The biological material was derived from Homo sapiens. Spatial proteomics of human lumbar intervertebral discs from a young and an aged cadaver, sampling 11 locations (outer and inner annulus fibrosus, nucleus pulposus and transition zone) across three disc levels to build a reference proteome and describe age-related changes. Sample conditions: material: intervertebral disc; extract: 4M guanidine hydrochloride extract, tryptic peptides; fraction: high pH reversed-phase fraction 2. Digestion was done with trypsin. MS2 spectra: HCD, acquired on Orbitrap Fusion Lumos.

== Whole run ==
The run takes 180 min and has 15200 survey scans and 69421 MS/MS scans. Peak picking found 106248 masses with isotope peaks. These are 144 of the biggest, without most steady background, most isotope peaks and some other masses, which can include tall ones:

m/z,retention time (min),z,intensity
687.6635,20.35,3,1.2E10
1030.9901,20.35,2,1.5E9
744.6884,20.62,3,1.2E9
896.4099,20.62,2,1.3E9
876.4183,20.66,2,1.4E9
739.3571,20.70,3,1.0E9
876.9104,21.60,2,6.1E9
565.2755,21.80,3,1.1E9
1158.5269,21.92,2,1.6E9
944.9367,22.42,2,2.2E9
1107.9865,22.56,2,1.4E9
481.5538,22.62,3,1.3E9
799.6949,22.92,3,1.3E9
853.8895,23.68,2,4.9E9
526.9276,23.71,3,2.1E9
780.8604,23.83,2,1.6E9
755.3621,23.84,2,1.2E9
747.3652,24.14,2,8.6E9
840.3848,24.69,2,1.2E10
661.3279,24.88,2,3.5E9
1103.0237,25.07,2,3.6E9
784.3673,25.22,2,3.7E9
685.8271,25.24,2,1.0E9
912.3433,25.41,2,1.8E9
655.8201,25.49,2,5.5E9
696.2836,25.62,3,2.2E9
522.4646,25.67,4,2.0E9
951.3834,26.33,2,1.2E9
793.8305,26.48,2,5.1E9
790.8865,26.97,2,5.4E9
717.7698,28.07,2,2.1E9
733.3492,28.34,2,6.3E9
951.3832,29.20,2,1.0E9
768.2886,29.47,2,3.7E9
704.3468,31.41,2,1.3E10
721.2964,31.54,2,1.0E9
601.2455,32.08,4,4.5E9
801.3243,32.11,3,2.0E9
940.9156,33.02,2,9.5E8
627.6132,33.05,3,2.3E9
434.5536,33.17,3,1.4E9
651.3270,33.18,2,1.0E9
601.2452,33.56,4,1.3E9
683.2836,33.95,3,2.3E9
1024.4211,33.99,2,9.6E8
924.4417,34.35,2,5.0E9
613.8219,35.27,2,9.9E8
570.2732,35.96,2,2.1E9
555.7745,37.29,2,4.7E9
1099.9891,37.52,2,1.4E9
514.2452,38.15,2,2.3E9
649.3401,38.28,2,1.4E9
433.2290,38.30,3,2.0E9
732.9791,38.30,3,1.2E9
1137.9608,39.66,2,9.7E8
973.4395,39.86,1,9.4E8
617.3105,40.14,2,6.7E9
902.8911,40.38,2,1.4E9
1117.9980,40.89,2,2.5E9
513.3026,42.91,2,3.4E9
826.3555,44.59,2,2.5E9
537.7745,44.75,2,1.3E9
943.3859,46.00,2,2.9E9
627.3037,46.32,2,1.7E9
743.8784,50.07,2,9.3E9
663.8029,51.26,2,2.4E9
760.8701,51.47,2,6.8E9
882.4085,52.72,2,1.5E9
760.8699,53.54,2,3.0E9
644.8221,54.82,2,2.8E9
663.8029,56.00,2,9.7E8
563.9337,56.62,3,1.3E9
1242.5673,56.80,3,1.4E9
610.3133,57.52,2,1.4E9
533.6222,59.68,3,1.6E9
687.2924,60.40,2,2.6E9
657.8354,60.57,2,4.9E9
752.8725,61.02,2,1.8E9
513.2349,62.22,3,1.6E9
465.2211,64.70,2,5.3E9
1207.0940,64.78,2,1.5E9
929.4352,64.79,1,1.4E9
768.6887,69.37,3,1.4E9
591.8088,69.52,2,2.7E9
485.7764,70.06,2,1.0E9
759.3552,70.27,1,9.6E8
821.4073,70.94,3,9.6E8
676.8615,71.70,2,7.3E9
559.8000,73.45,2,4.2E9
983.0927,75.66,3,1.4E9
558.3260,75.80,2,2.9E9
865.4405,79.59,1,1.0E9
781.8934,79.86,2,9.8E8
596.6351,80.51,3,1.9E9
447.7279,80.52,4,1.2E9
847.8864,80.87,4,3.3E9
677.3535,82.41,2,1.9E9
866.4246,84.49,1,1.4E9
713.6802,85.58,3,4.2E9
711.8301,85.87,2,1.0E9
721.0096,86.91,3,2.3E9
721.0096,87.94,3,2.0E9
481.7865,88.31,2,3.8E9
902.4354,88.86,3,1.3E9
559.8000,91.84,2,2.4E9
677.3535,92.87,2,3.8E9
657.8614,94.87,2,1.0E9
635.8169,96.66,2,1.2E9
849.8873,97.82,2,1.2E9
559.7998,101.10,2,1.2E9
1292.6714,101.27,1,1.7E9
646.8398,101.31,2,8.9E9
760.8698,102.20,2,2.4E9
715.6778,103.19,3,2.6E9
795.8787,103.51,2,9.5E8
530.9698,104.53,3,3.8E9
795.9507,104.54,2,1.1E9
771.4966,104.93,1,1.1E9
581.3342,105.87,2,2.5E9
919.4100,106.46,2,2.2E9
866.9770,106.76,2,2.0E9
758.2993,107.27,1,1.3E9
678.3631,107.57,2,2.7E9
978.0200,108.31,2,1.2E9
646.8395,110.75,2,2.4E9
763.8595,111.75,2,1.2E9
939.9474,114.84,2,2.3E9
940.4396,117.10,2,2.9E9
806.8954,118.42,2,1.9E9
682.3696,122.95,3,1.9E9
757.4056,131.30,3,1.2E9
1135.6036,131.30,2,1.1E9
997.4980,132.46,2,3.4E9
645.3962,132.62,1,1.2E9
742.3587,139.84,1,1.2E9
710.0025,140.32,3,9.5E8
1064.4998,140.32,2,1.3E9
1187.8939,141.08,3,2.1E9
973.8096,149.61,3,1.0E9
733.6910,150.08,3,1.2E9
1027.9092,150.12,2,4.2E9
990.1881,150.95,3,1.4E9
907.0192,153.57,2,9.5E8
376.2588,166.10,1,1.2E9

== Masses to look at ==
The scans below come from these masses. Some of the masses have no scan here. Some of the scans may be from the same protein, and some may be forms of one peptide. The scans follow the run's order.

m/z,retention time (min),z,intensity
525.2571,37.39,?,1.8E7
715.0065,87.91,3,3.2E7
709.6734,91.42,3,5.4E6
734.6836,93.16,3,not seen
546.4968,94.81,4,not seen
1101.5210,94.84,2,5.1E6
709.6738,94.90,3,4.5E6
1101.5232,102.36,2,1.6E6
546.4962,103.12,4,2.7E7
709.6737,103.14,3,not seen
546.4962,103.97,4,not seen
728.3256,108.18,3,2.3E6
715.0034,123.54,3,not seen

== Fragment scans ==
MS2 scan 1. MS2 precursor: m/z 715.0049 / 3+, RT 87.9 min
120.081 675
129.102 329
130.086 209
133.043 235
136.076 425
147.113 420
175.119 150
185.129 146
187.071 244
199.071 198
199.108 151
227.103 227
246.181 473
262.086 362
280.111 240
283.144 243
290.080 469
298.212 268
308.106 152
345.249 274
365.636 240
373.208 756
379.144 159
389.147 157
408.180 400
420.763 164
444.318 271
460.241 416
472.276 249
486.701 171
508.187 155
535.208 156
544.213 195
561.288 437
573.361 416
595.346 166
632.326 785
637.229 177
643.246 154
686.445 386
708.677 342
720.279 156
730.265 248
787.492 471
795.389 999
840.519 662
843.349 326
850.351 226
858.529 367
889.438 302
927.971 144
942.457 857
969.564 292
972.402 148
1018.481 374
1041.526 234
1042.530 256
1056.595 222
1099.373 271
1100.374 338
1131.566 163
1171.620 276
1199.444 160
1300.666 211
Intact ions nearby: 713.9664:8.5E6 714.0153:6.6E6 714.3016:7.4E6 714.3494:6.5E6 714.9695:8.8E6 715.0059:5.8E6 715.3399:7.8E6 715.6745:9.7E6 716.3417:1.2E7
Proposed peptide: C[Carbamidomethyl]EVM[Oxidation]HGIEDSE[Dehydrated]ATLEVVVK (toss-up, 55%); else C[Carbamidomethyl]EVM[Oxidation]HGIEDS[Dehydrated]EATLEVVVK (long shot, 25%); else C[Carbamidomethyl]EVM[Oxidation]HGIED[Dehydrated]SEATLEVVVK (long shot, 5%)
Marked peaks for the first candidate:
  129.102 y(1)-H2O
  130.086 y(1)-NH3
  133.043 a(1)
  147.113 y(1)
  199.071 int(SE[Dehydrated])
  246.181 y(2)
  262.086 a(2)
  290.080 b(2)
  298.212 int(VVV)
  345.249 y(3)
  365.636 b(6)²⁺
  389.147 b(3)
  420.763 y(8)-H2O²⁺
  444.318 y(4)
  486.701 b(8)²⁺
  535.208 b(9)-H2O²⁺
  544.213 b(9)²⁺
  573.361 y(5)
  643.246 b(11)²⁺
  686.445 y(6)
  720.279 b(13)-H2O²⁺
  730.265 b(6)
  787.492 y(7)
  840.519 y(8)-H2O
  843.349 b(7)
  850.351 b(15)²⁺
  858.529 y(8)
  969.564 y(9)
  1056.595 y(10)
  1171.620 y(11)
  1300.666 y(12)

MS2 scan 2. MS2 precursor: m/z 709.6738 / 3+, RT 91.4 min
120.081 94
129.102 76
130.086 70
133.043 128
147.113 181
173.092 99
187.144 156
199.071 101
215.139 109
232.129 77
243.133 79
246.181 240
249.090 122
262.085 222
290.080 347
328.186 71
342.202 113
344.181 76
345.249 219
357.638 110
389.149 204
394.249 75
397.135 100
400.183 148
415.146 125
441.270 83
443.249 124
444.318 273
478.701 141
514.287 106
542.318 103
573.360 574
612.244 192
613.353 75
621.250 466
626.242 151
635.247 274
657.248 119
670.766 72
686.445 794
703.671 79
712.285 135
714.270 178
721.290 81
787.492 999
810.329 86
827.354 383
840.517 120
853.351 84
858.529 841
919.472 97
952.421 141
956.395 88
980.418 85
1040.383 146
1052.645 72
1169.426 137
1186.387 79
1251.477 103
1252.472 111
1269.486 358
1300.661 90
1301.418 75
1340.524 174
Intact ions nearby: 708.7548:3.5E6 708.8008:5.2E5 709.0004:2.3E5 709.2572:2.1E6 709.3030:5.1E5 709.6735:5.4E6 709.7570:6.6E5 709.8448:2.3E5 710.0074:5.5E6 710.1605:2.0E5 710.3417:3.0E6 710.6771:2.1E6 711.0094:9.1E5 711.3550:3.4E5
Proposed peptide: C[Carbamidomethyl]EVMHGIED[Dehydrated]SEATLEVVVK (toss-up, 40%); else C[Carbamidomethyl]EVMHGIEDS[Dehydrated]EATLEVVVK (long shot, 25%); else C[Carbamidomethyl]EVMHGIEDSE[Dehydrated]ATLEVVVK (long shot, 20%)
Marked peaks for the first candidate:
  129.102 y(1)-H2O
  130.086 y(1)-NH3
  133.043 a(1)
  147.113 y(1)
  173.092 int(AT)
  187.144 int(TL-CO)
  215.139 int(TL)
  243.133 int(IE)
  246.181 y(2)
  262.085 a(2)
  290.080 b(2)
  328.186 int(EVV)
  342.202 int(LEV)
  344.181 int(TLE)
  345.249 y(3)
  357.638 b(6)²⁺
  389.149 b(3)
  394.249 y(7)²⁺
  441.270 int(LEVV)
  443.249 int(TLEV)
  444.318 y(4)
  478.701 b(8)²⁺
  573.360 y(5)
  626.242 b(11)-H2O²⁺
  635.247 b(11)²⁺
  657.248 b(5)
  670.766 b(12)²⁺
  686.445 y(6)
  703.671 precursor-H2O³⁺
  712.285 b(13)-H2O²⁺
  714.270 b(6)
  721.290 b(13)²⁺
  787.492 y(7)
  827.354 b(7)
  840.517 y(8)-H2O
  858.529 y(8)
  919.472 y(17)²⁺
  956.395 b(8)
  1251.477 b(11)-H2O
  1252.472 b(11)-H2O isotope
  1269.486 b(11)
  1300.661 y(12)
  1340.524 b(12)

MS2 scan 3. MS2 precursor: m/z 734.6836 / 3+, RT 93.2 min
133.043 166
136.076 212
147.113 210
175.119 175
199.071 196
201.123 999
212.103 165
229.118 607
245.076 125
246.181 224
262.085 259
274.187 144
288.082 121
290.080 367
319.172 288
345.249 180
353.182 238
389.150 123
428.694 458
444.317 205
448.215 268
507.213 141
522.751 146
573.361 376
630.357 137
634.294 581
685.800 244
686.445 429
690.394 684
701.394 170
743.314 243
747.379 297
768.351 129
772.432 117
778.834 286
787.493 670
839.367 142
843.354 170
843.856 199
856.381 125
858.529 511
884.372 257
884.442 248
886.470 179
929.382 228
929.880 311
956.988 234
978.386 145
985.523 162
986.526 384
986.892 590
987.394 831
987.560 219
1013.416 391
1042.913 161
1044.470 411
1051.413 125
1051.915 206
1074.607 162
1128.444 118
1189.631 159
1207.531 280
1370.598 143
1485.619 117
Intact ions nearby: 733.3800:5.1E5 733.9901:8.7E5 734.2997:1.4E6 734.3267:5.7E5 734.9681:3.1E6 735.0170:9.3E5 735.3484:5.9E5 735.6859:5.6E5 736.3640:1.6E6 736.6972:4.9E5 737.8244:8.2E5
Proposed peptide: C[Carbamidomethyl]EVMH[Carbamidomethyl]GIEDSEATLEVVVK (likely, 65%); else C[Carbamidomethyl]EVM[Carbamidomethyl]HGIEDSEATLEVVVK (long shot, 10%)
Marked peaks for the first candidate:
  133.043 a(1)
  147.113 y(1)
  246.181 y(2)
  262.085 a(2)
  290.080 b(2)
  345.249 y(3)
  389.150 b(3)
  444.317 y(4)
  507.213 b(8)²⁺
  573.361 y(5)
  686.445 y(6)
  787.493 y(7)
  856.381 a(7)
  858.529 y(8)
  884.372 b(7)
  956.988 y(17)²⁺
  1013.416 b(8)
  1074.607 y(10)
  1128.444 b(9)
  1189.631 y(11)

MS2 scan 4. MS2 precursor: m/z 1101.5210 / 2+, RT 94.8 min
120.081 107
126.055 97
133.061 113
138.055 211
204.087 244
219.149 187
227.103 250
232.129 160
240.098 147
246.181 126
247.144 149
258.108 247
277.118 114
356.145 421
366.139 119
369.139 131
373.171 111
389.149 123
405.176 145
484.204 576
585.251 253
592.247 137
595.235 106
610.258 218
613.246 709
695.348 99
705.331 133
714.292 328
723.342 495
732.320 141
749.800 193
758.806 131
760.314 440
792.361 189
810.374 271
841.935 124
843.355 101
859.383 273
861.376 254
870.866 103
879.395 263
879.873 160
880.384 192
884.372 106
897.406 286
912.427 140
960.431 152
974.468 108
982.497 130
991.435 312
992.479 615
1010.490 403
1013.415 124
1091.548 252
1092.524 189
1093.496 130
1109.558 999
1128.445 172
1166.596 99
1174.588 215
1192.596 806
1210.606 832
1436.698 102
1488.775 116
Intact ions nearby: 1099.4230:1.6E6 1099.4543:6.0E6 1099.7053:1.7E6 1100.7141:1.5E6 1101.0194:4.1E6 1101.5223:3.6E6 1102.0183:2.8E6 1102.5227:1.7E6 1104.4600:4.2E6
Proposed peptide: C[Carbamidomethyl]EVMH[Carbamidomethyl]GIEDSEATLEVVVK (toss-up, 40%)
Marked peaks:
  246.181 y(2)
  389.149 b(3)
  749.800 b(13)-H2O²⁺
  758.806 b(13)²⁺
  841.935 y(15)²⁺
  870.866 b(15)-H2O²⁺
  879.873 b(15)²⁺
  884.372 b(7)
  1013.415 b(8)
  1092.524 precursor-H2O²⁺
  1128.445 b(9)
  1488.775 y(14)

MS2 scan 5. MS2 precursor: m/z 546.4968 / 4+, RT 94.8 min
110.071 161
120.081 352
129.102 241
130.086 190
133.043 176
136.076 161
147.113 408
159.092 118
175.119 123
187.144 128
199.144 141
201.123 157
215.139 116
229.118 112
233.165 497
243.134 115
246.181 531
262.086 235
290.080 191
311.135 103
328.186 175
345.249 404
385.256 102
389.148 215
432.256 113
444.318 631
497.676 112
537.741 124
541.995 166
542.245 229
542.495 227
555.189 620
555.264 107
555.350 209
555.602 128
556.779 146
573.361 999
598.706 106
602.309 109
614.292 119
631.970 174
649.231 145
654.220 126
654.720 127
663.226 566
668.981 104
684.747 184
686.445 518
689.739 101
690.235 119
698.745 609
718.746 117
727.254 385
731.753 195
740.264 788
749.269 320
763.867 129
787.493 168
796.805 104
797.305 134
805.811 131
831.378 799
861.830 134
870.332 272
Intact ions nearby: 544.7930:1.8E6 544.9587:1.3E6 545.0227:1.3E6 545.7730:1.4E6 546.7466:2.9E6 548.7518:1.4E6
Proposed peptide: C[Carbamidomethyl]EVMHGIEDSEATLEVVVK, carrying a calcium ion in place of two protons (+37.947 Da) at an undetermined site (very likely, 90%)
Marked peaks:
  110.071 imm(H)
  129.102 y(1)-H2O
  130.086 y(1)-NH3
  133.043 a(1)
  147.113 y(1)
  187.144 int(TL-CO)
  199.144 int(VV)
  201.123 int(EV-CO)
  215.139 int(TL)
  229.118 int(EV)
  243.134 int(LE)
  246.181 y(2)
  262.086 a(2)
  290.080 b(2)
  328.186 int(EVV)
  345.249 y(3)
  389.148 b(3)
  444.318 y(4)
  497.676 b(8)²⁺
  541.995 precursor-H2O⁴⁺
  542.245 precursor-NH3⁴⁺
  542.495 precursor-NH3⁴⁺ isotope
  555.189 b(9)²⁺
  555.264 y(15)³⁺
  555.350 y(5)-H2O
  555.602 y(15)³⁺ isotope
  573.361 y(5)
  598.706 b(10)²⁺
  631.970 y(17)³⁺
  654.220 b(11)-H2O²⁺
  654.720 b(11)-H2O²⁺ isotope
  663.226 b(11)²⁺
  686.445 y(6)
  689.739 b(12)-H2O²⁺
  690.235 b(12)-H2O²⁺ isotope
  698.745 b(12)²⁺
  740.264 b(13)-H2O²⁺
  749.269 b(13)²⁺
  763.867 y(14)²⁺
  787.493 y(7)
  796.805 b(14)-H2O²⁺
  797.305 b(14)-H2O²⁺ isotope
  805.811 b(14)²⁺
  870.332 b(15)²⁺

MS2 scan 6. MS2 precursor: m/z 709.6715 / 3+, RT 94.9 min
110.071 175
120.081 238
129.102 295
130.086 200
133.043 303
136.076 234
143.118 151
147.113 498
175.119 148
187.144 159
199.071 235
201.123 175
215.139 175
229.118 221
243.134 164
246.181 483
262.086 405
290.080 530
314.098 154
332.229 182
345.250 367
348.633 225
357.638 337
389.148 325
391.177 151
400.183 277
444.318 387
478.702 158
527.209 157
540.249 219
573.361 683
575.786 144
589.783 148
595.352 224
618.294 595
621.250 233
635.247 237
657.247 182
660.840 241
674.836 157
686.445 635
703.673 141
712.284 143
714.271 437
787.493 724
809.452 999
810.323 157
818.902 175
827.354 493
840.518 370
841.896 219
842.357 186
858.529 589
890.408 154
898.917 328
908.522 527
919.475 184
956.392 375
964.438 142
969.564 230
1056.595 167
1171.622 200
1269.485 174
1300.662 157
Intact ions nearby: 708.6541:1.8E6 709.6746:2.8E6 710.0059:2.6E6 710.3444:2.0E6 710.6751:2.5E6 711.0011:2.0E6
Proposed peptide: C[Carbamidomethyl]EVMHGIEDSE[Dehydrated]ATLEVVVK (toss-up, 45%); else C[Carbamidomethyl]EVMHGIED[Dehydrated]SEATLEVVVK (long shot, 25%); else C[Carbamidomethyl]EVMHGIEDS[Dehydrated]EATLEVVVK (long shot, 20%)
Marked peaks for the first candidate:
  110.071 imm(H)
  129.102 y(1)-H2O
  130.086 y(1)-NH3
  133.043 a(1)
  147.113 y(1)
  187.144 int(TL-CO)
  199.071 int(SE[Dehydrated])
  201.123 int(EV-CO)
  215.139 int(TL)
  229.118 int(EV)
  243.134 int(IE)
  246.181 y(2)
  262.086 a(2)
  290.080 b(2)
  314.098 int(DSE[Dehydrated])
  345.250 y(3)
  348.633 b(6)-H2O²⁺
  357.638 b(6)²⁺
  389.148 b(3)
  444.318 y(4)
  478.702 b(8)²⁺
  527.209 b(9)-H2O²⁺
  573.361 y(5)
  635.247 b(11)²⁺
  657.247 b(5)
  686.445 y(6)
  703.673 precursor-H2O³⁺
  712.284 b(13)-H2O²⁺
  714.271 b(6)
  787.493 y(7)
  827.354 b(7)
  840.518 y(8)-H2O
  842.357 b(15)²⁺
  858.529 y(8)
  919.475 y(17)²⁺
  956.392 b(8)
  969.564 y(9)
  1056.595 y(10)
  1171.622 y(11)
  1269.485 b(11)
  1300.662 y(12)

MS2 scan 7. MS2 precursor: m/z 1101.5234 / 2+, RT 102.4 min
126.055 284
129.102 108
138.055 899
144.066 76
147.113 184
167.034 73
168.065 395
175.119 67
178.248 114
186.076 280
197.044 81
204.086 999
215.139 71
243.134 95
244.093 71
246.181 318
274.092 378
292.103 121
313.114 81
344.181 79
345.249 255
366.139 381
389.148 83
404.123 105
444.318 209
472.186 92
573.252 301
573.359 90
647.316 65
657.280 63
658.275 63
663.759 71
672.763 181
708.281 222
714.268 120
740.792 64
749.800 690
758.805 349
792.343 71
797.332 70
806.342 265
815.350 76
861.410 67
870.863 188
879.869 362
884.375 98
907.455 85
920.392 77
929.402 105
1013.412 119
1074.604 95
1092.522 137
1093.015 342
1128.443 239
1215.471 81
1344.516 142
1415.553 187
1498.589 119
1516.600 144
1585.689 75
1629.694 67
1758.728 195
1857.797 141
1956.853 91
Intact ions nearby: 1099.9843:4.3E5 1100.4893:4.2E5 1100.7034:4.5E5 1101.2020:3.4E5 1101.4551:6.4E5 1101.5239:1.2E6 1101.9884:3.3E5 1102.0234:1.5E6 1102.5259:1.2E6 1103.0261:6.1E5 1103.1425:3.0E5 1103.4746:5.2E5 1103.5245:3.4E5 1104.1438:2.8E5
Against scan 5, the neutral mass is about 19.07 Da heavier. The peaks in common include that scan's b(3), y(1), y(2), y(3), y(4) and y(5). Shifted by that mass, divided by the ion's charge: scan 5's b(11)²⁺ to 672.763, b(12)²⁺ to 708.281, b(13)²⁺ to 758.805, b(14)²⁺ to 815.350, b(15)²⁺ to 879.869.
Proposed peptide: C[Carbamidomethyl]EVMH[Carbamidomethyl]GIEDSEATLEVVVK (toss-up, 50%); else C[Carbamidomethyl]EVM[Carbamidomethyl]HGIEDSEATLEVVVK (long shot, 25%)
Marked peaks for the first candidate:
  129.102 y(1)-H2O
  147.113 y(1)
  215.139 int(TL)
  243.134 int(IE)
  246.181 y(2)
  344.181 int(TLE)
  345.249 y(3)
  389.148 b(3)
  444.318 y(4)
  573.359 y(5)
  663.759 b(11)-H2O²⁺
  672.763 b(11)²⁺
  708.281 b(12)²⁺
  714.268 b(5)
  749.800 b(13)-H2O²⁺
  758.805 b(13)²⁺
  806.342 b(14)-H2O²⁺
  815.350 b(14)²⁺
  870.863 b(15)-H2O²⁺
  879.869 b(15)²⁺
  884.375 b(7)
  907.455 y(16)²⁺
  920.392 b(16)-H2O²⁺
  929.402 b(16)²⁺
  1013.412 b(8)
  1074.604 y(10)
  1092.522 precursor-H2O²⁺
  1093.015 precursor-NH3²⁺
  1128.443 b(9)
  1215.471 b(10)
  1344.516 b(11)
  1415.553 b(12)
  1498.589 b(13)-H2O
  1516.600 b(13)
  1629.694 b(14)
  1758.728 b(15)
  1857.797 b(16)
  1956.853 b(17)

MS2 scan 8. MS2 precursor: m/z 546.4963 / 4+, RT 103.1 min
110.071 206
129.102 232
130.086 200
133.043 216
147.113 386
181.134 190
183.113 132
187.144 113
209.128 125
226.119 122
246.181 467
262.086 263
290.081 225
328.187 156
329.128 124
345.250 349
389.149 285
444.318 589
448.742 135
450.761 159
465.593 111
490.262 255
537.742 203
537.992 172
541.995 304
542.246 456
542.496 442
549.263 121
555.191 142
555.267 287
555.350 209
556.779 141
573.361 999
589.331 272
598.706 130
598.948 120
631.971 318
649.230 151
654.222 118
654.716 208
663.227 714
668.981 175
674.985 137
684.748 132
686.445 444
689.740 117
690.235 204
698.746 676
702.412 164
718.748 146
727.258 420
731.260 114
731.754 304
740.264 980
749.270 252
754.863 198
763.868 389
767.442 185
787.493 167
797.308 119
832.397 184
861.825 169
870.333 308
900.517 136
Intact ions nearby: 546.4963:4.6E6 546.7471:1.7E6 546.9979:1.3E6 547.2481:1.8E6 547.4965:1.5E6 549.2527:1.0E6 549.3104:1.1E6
The same precursor as scan 5, but 8 min later. Recurring here: scan 5's y(3), y(4), y(5), y(6), y(7), y(14)²⁺, y(15)³⁺ and y(17)³⁺.
Proposed peptide: C[Carbamidomethyl]EVMHGIEDSEATLEVVVK with a calcium ion in place of two protons (+37.947 Da) (unlocalised) (very likely, 90%)
Marked peaks:
  110.071 imm(H)
  129.102 y(1)-H2O
  130.086 y(1)-NH3
  133.043 a(1)
  147.113 y(1)
  246.181 y(2)
  262.086 a(2)
  290.081 b(2)
  328.187 int(EVV)
  329.128 b(5)²⁺
  345.250 y(3)
  389.149 b(3)
  444.318 y(4)
  541.995 precursor-H2O⁴⁺
  542.246 precursor-NH3⁴⁺
  542.496 precursor-NH3⁴⁺ isotope
  555.191 b(9)²⁺
  555.267 y(15)³⁺
  555.350 y(5)-H2O
  573.361 y(5)
  598.706 b(10)²⁺
  598.948 y(16)³⁺
  631.971 y(17)³⁺
  654.222 b(11)-H2O²⁺
  663.227 b(11)²⁺
  674.985 y(18)³⁺
  686.445 y(6)
  689.740 b(12)-H2O²⁺
  698.746 b(12)²⁺
  740.264 b(13)-H2O²⁺
  749.270 b(13)²⁺
  754.863 y(14)-H2O²⁺
  763.868 y(14)²⁺
  787.493 y(7)
  832.397 y(15)²⁺
  870.333 b(15)²⁺

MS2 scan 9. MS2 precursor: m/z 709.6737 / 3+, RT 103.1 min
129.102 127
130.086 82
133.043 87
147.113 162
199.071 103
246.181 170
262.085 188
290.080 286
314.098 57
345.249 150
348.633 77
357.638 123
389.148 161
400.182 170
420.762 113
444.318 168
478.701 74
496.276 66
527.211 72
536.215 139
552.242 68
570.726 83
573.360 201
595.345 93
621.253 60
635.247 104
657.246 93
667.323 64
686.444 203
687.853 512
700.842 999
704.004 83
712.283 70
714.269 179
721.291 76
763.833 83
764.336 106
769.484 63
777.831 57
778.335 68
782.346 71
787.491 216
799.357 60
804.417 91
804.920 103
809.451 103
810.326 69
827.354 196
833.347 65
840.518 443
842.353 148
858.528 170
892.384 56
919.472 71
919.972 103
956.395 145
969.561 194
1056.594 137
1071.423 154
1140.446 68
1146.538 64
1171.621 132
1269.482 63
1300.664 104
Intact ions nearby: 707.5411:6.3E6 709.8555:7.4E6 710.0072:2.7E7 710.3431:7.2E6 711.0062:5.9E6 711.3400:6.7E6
Against scan 8, the neutral mass is about 55.96 Da lighter. The peaks in common include scan 8's b(3), y(1), y(2), y(3), y(4), y(5), y(6) and y(7). Shifted by that mass, divided by the ion's charge: scan 8's b(10)²⁺ to 570.726, b(11)²⁺ to 635.247, b(13)²⁺ to 721.291, b(15)²⁺ to 842.353, y(15)²⁺ to 804.417.
Proposed peptide: C[Carbamidomethyl]EVMHGIEDS[Dehydrated]EATLEVVVK (likely, 65%); else C[Carbamidomethyl]EVMHGIEDSE[Dehydrated]ATLEVVVK (long shot, 25%)
Marked peaks for the first candidate:
  129.102 y(1)-H2O
  130.086 y(1)-NH3
  133.043 a(1)
  147.113 y(1)
  199.071 int(S[Dehydrated]E)
  246.181 y(2)
  262.085 a(2)
  290.080 b(2)
  314.098 int(EDS[Dehydrated])
  345.249 y(3)
  348.633 b(6)-H2O²⁺
  357.638 b(6)²⁺
  389.148 b(3)
  420.762 y(8)-H2O²⁺
  444.318 y(4)
  478.701 b(8)²⁺
  527.211 b(9)-H2O²⁺
  536.215 b(9)²⁺
  570.726 b(10)²⁺
  573.360 y(5)
  635.247 b(11)²⁺
  657.246 b(5)
  686.444 y(6)
  704.004 precursor-NH3³⁺
  712.283 b(13)-H2O²⁺
  714.269 b(6)
  721.291 b(13)²⁺
  769.484 y(7)-H2O
  777.831 b(14)²⁺
  778.335 b(14)²⁺ isotope
  787.491 y(7)
  799.357 a(7)
  804.417 y(15)²⁺
  804.920 y(15)²⁺ isotope
  827.354 b(7)
  833.347 b(15)-H2O²⁺
  840.518 y(8)-H2O
  842.353 b(15)²⁺
  858.528 y(8)
  919.472 y(17)²⁺
  919.972 y(17)²⁺ isotope
  956.395 b(8)
  969.561 y(9)-H2O
  1056.594 y(10)
  1071.423 b(9)
  1140.446 b(10)
  1171.621 y(11)
  1269.482 b(11)
  1300.664 y(12)

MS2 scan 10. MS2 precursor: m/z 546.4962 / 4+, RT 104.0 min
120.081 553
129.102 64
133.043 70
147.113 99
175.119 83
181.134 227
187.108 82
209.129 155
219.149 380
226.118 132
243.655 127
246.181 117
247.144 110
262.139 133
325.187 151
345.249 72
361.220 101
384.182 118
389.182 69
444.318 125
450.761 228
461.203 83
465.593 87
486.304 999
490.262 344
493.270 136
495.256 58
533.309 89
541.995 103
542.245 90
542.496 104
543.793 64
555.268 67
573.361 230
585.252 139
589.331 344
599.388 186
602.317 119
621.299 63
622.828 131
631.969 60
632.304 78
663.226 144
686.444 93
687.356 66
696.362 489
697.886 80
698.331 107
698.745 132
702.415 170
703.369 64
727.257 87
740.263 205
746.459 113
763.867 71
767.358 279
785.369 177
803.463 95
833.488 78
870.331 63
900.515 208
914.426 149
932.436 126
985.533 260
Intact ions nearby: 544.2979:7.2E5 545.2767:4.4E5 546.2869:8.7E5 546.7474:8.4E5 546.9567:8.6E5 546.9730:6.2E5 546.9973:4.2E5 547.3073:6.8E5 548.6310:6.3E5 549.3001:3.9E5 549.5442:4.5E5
The same precursor as scan 8. A modification may sit on another residue here, which would move the fragments between the two sites. Recurring here: that scan's y(2), y(3), y(4), y(5), y(6), y(14)²⁺, y(15)³⁺ and y(17)³⁺.
Proposed peptide: C[Carbamidomethyl]EVMHGIEDSEATLEVVVK plus a calcium ion in place of two protons (+37.947 Da), site not determined (very likely, 90%)
Marked peaks:
  129.102 y(1)-H2O
  133.043 a(1)
  147.113 y(1)
  246.181 y(2)
  345.249 y(3)
  444.318 y(4)
  541.995 precursor-H2O⁴⁺
  542.245 precursor-NH3⁴⁺
  542.496 precursor-NH3⁴⁺ isotope
  555.268 y(15)³⁺
  573.361 y(5)
  631.969 y(17)³⁺
  632.304 y(17)³⁺ isotope
  663.226 b(11)²⁺
  686.444 y(6)
  698.745 b(12)²⁺
  740.263 b(13)-H2O²⁺
  763.867 y(14)²⁺
  870.331 b(15)²⁺

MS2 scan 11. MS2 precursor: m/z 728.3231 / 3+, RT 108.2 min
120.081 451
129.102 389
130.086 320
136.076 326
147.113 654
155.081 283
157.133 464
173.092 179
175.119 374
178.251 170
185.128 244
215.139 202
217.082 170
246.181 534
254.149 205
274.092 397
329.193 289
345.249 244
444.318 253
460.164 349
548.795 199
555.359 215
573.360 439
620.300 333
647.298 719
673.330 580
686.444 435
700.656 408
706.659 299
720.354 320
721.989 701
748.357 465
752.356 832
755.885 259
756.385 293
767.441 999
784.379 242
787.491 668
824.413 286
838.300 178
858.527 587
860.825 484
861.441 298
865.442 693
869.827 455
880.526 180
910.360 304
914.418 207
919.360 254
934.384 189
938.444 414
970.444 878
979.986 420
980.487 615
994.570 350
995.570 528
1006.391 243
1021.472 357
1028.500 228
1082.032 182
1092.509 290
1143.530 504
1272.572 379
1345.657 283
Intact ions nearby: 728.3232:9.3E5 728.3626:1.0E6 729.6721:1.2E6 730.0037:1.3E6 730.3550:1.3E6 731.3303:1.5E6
Proposed peptide: C[Carbamidomethyl]EVMHGIEDSEATLEVVVK, carrying a calcium ion in place of two protons (+37.947 Da) at an undetermined site (toss-up, 40%)
Marked peaks:
  129.102 y(1)-H2O
  130.086 y(1)-NH3
  147.113 y(1)
  246.181 y(2)
  345.249 y(3)
  444.318 y(4)
  573.360 y(5)
  686.444 y(6)
  787.491 y(7)
  858.527 y(8)
  938.444 y(17)-H2O²⁺

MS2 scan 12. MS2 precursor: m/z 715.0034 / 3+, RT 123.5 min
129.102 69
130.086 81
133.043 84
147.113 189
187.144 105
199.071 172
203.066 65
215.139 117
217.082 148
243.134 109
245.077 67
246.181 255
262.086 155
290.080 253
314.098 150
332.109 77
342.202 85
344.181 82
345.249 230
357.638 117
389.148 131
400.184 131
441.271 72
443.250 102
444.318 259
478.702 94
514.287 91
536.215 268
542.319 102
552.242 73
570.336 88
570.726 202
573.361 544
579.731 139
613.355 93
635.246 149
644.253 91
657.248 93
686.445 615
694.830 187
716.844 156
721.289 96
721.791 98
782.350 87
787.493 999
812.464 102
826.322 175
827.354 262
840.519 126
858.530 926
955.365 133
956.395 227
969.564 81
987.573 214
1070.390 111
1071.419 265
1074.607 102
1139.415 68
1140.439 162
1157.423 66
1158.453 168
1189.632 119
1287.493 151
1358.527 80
Proposed peptide: no reliable match

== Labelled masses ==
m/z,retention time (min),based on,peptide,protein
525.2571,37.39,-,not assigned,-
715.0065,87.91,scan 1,C[Carbamidomethyl]EVM[Oxidation]HGIEDSE[Dehydrated]ATLEVVVK (site uncertain),ACAN
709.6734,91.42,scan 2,C[Carbamidomethyl]EVMHGIED[Dehydrated]SEATLEVVVK (site uncertain),ACAN
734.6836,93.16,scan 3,C[Carbamidomethyl]EVMH[Carbamidomethyl]GIEDSEATLEVVVK (uncertain),"ACAN, if the peptide is right"
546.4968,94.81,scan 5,C[Carbamidomethyl]EVMHGIEDSEATLEVVVK with a calcium ion in place of two protons (+37.947 Da) (unlocalised),ACAN
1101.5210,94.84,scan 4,C[Carbamidomethyl]EVMH[Carbamidomethyl]GIEDSEATLEVVVK (only a guess),"ACAN, if the peptide is right"
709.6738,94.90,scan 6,C[Carbamidomethyl]EVMHGIEDSE[Dehydrated]ATLEVVVK (site uncertain),ACAN
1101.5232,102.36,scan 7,C[Carbamidomethyl]EVMH[Carbamidomethyl]GIEDSEATLEVVVK (uncertain),"ACAN, if the peptide is right"
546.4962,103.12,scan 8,"C[Carbamidomethyl]EVMHGIEDSEATLEVVVK and a calcium ion in place of two protons (+37.947 Da), position not fixed by the fragments",ACAN
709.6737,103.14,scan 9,C[Carbamidomethyl]EVMHGIEDS[Dehydrated]EATLEVVVK (site uncertain),ACAN
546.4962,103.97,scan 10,C[Carbamidomethyl]EVMHGIEDSEATLEVVVK + a calcium ion in place of two protons (+37.947 Da) (site open),ACAN
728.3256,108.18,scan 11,C[Carbamidomethyl]EVMHGIEDSEATLEVVVK with a calcium ion in place of two protons (+37.947 Da); the site is not settled (only a guess),"ACAN, if the peptide is right"
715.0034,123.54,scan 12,not assigned,-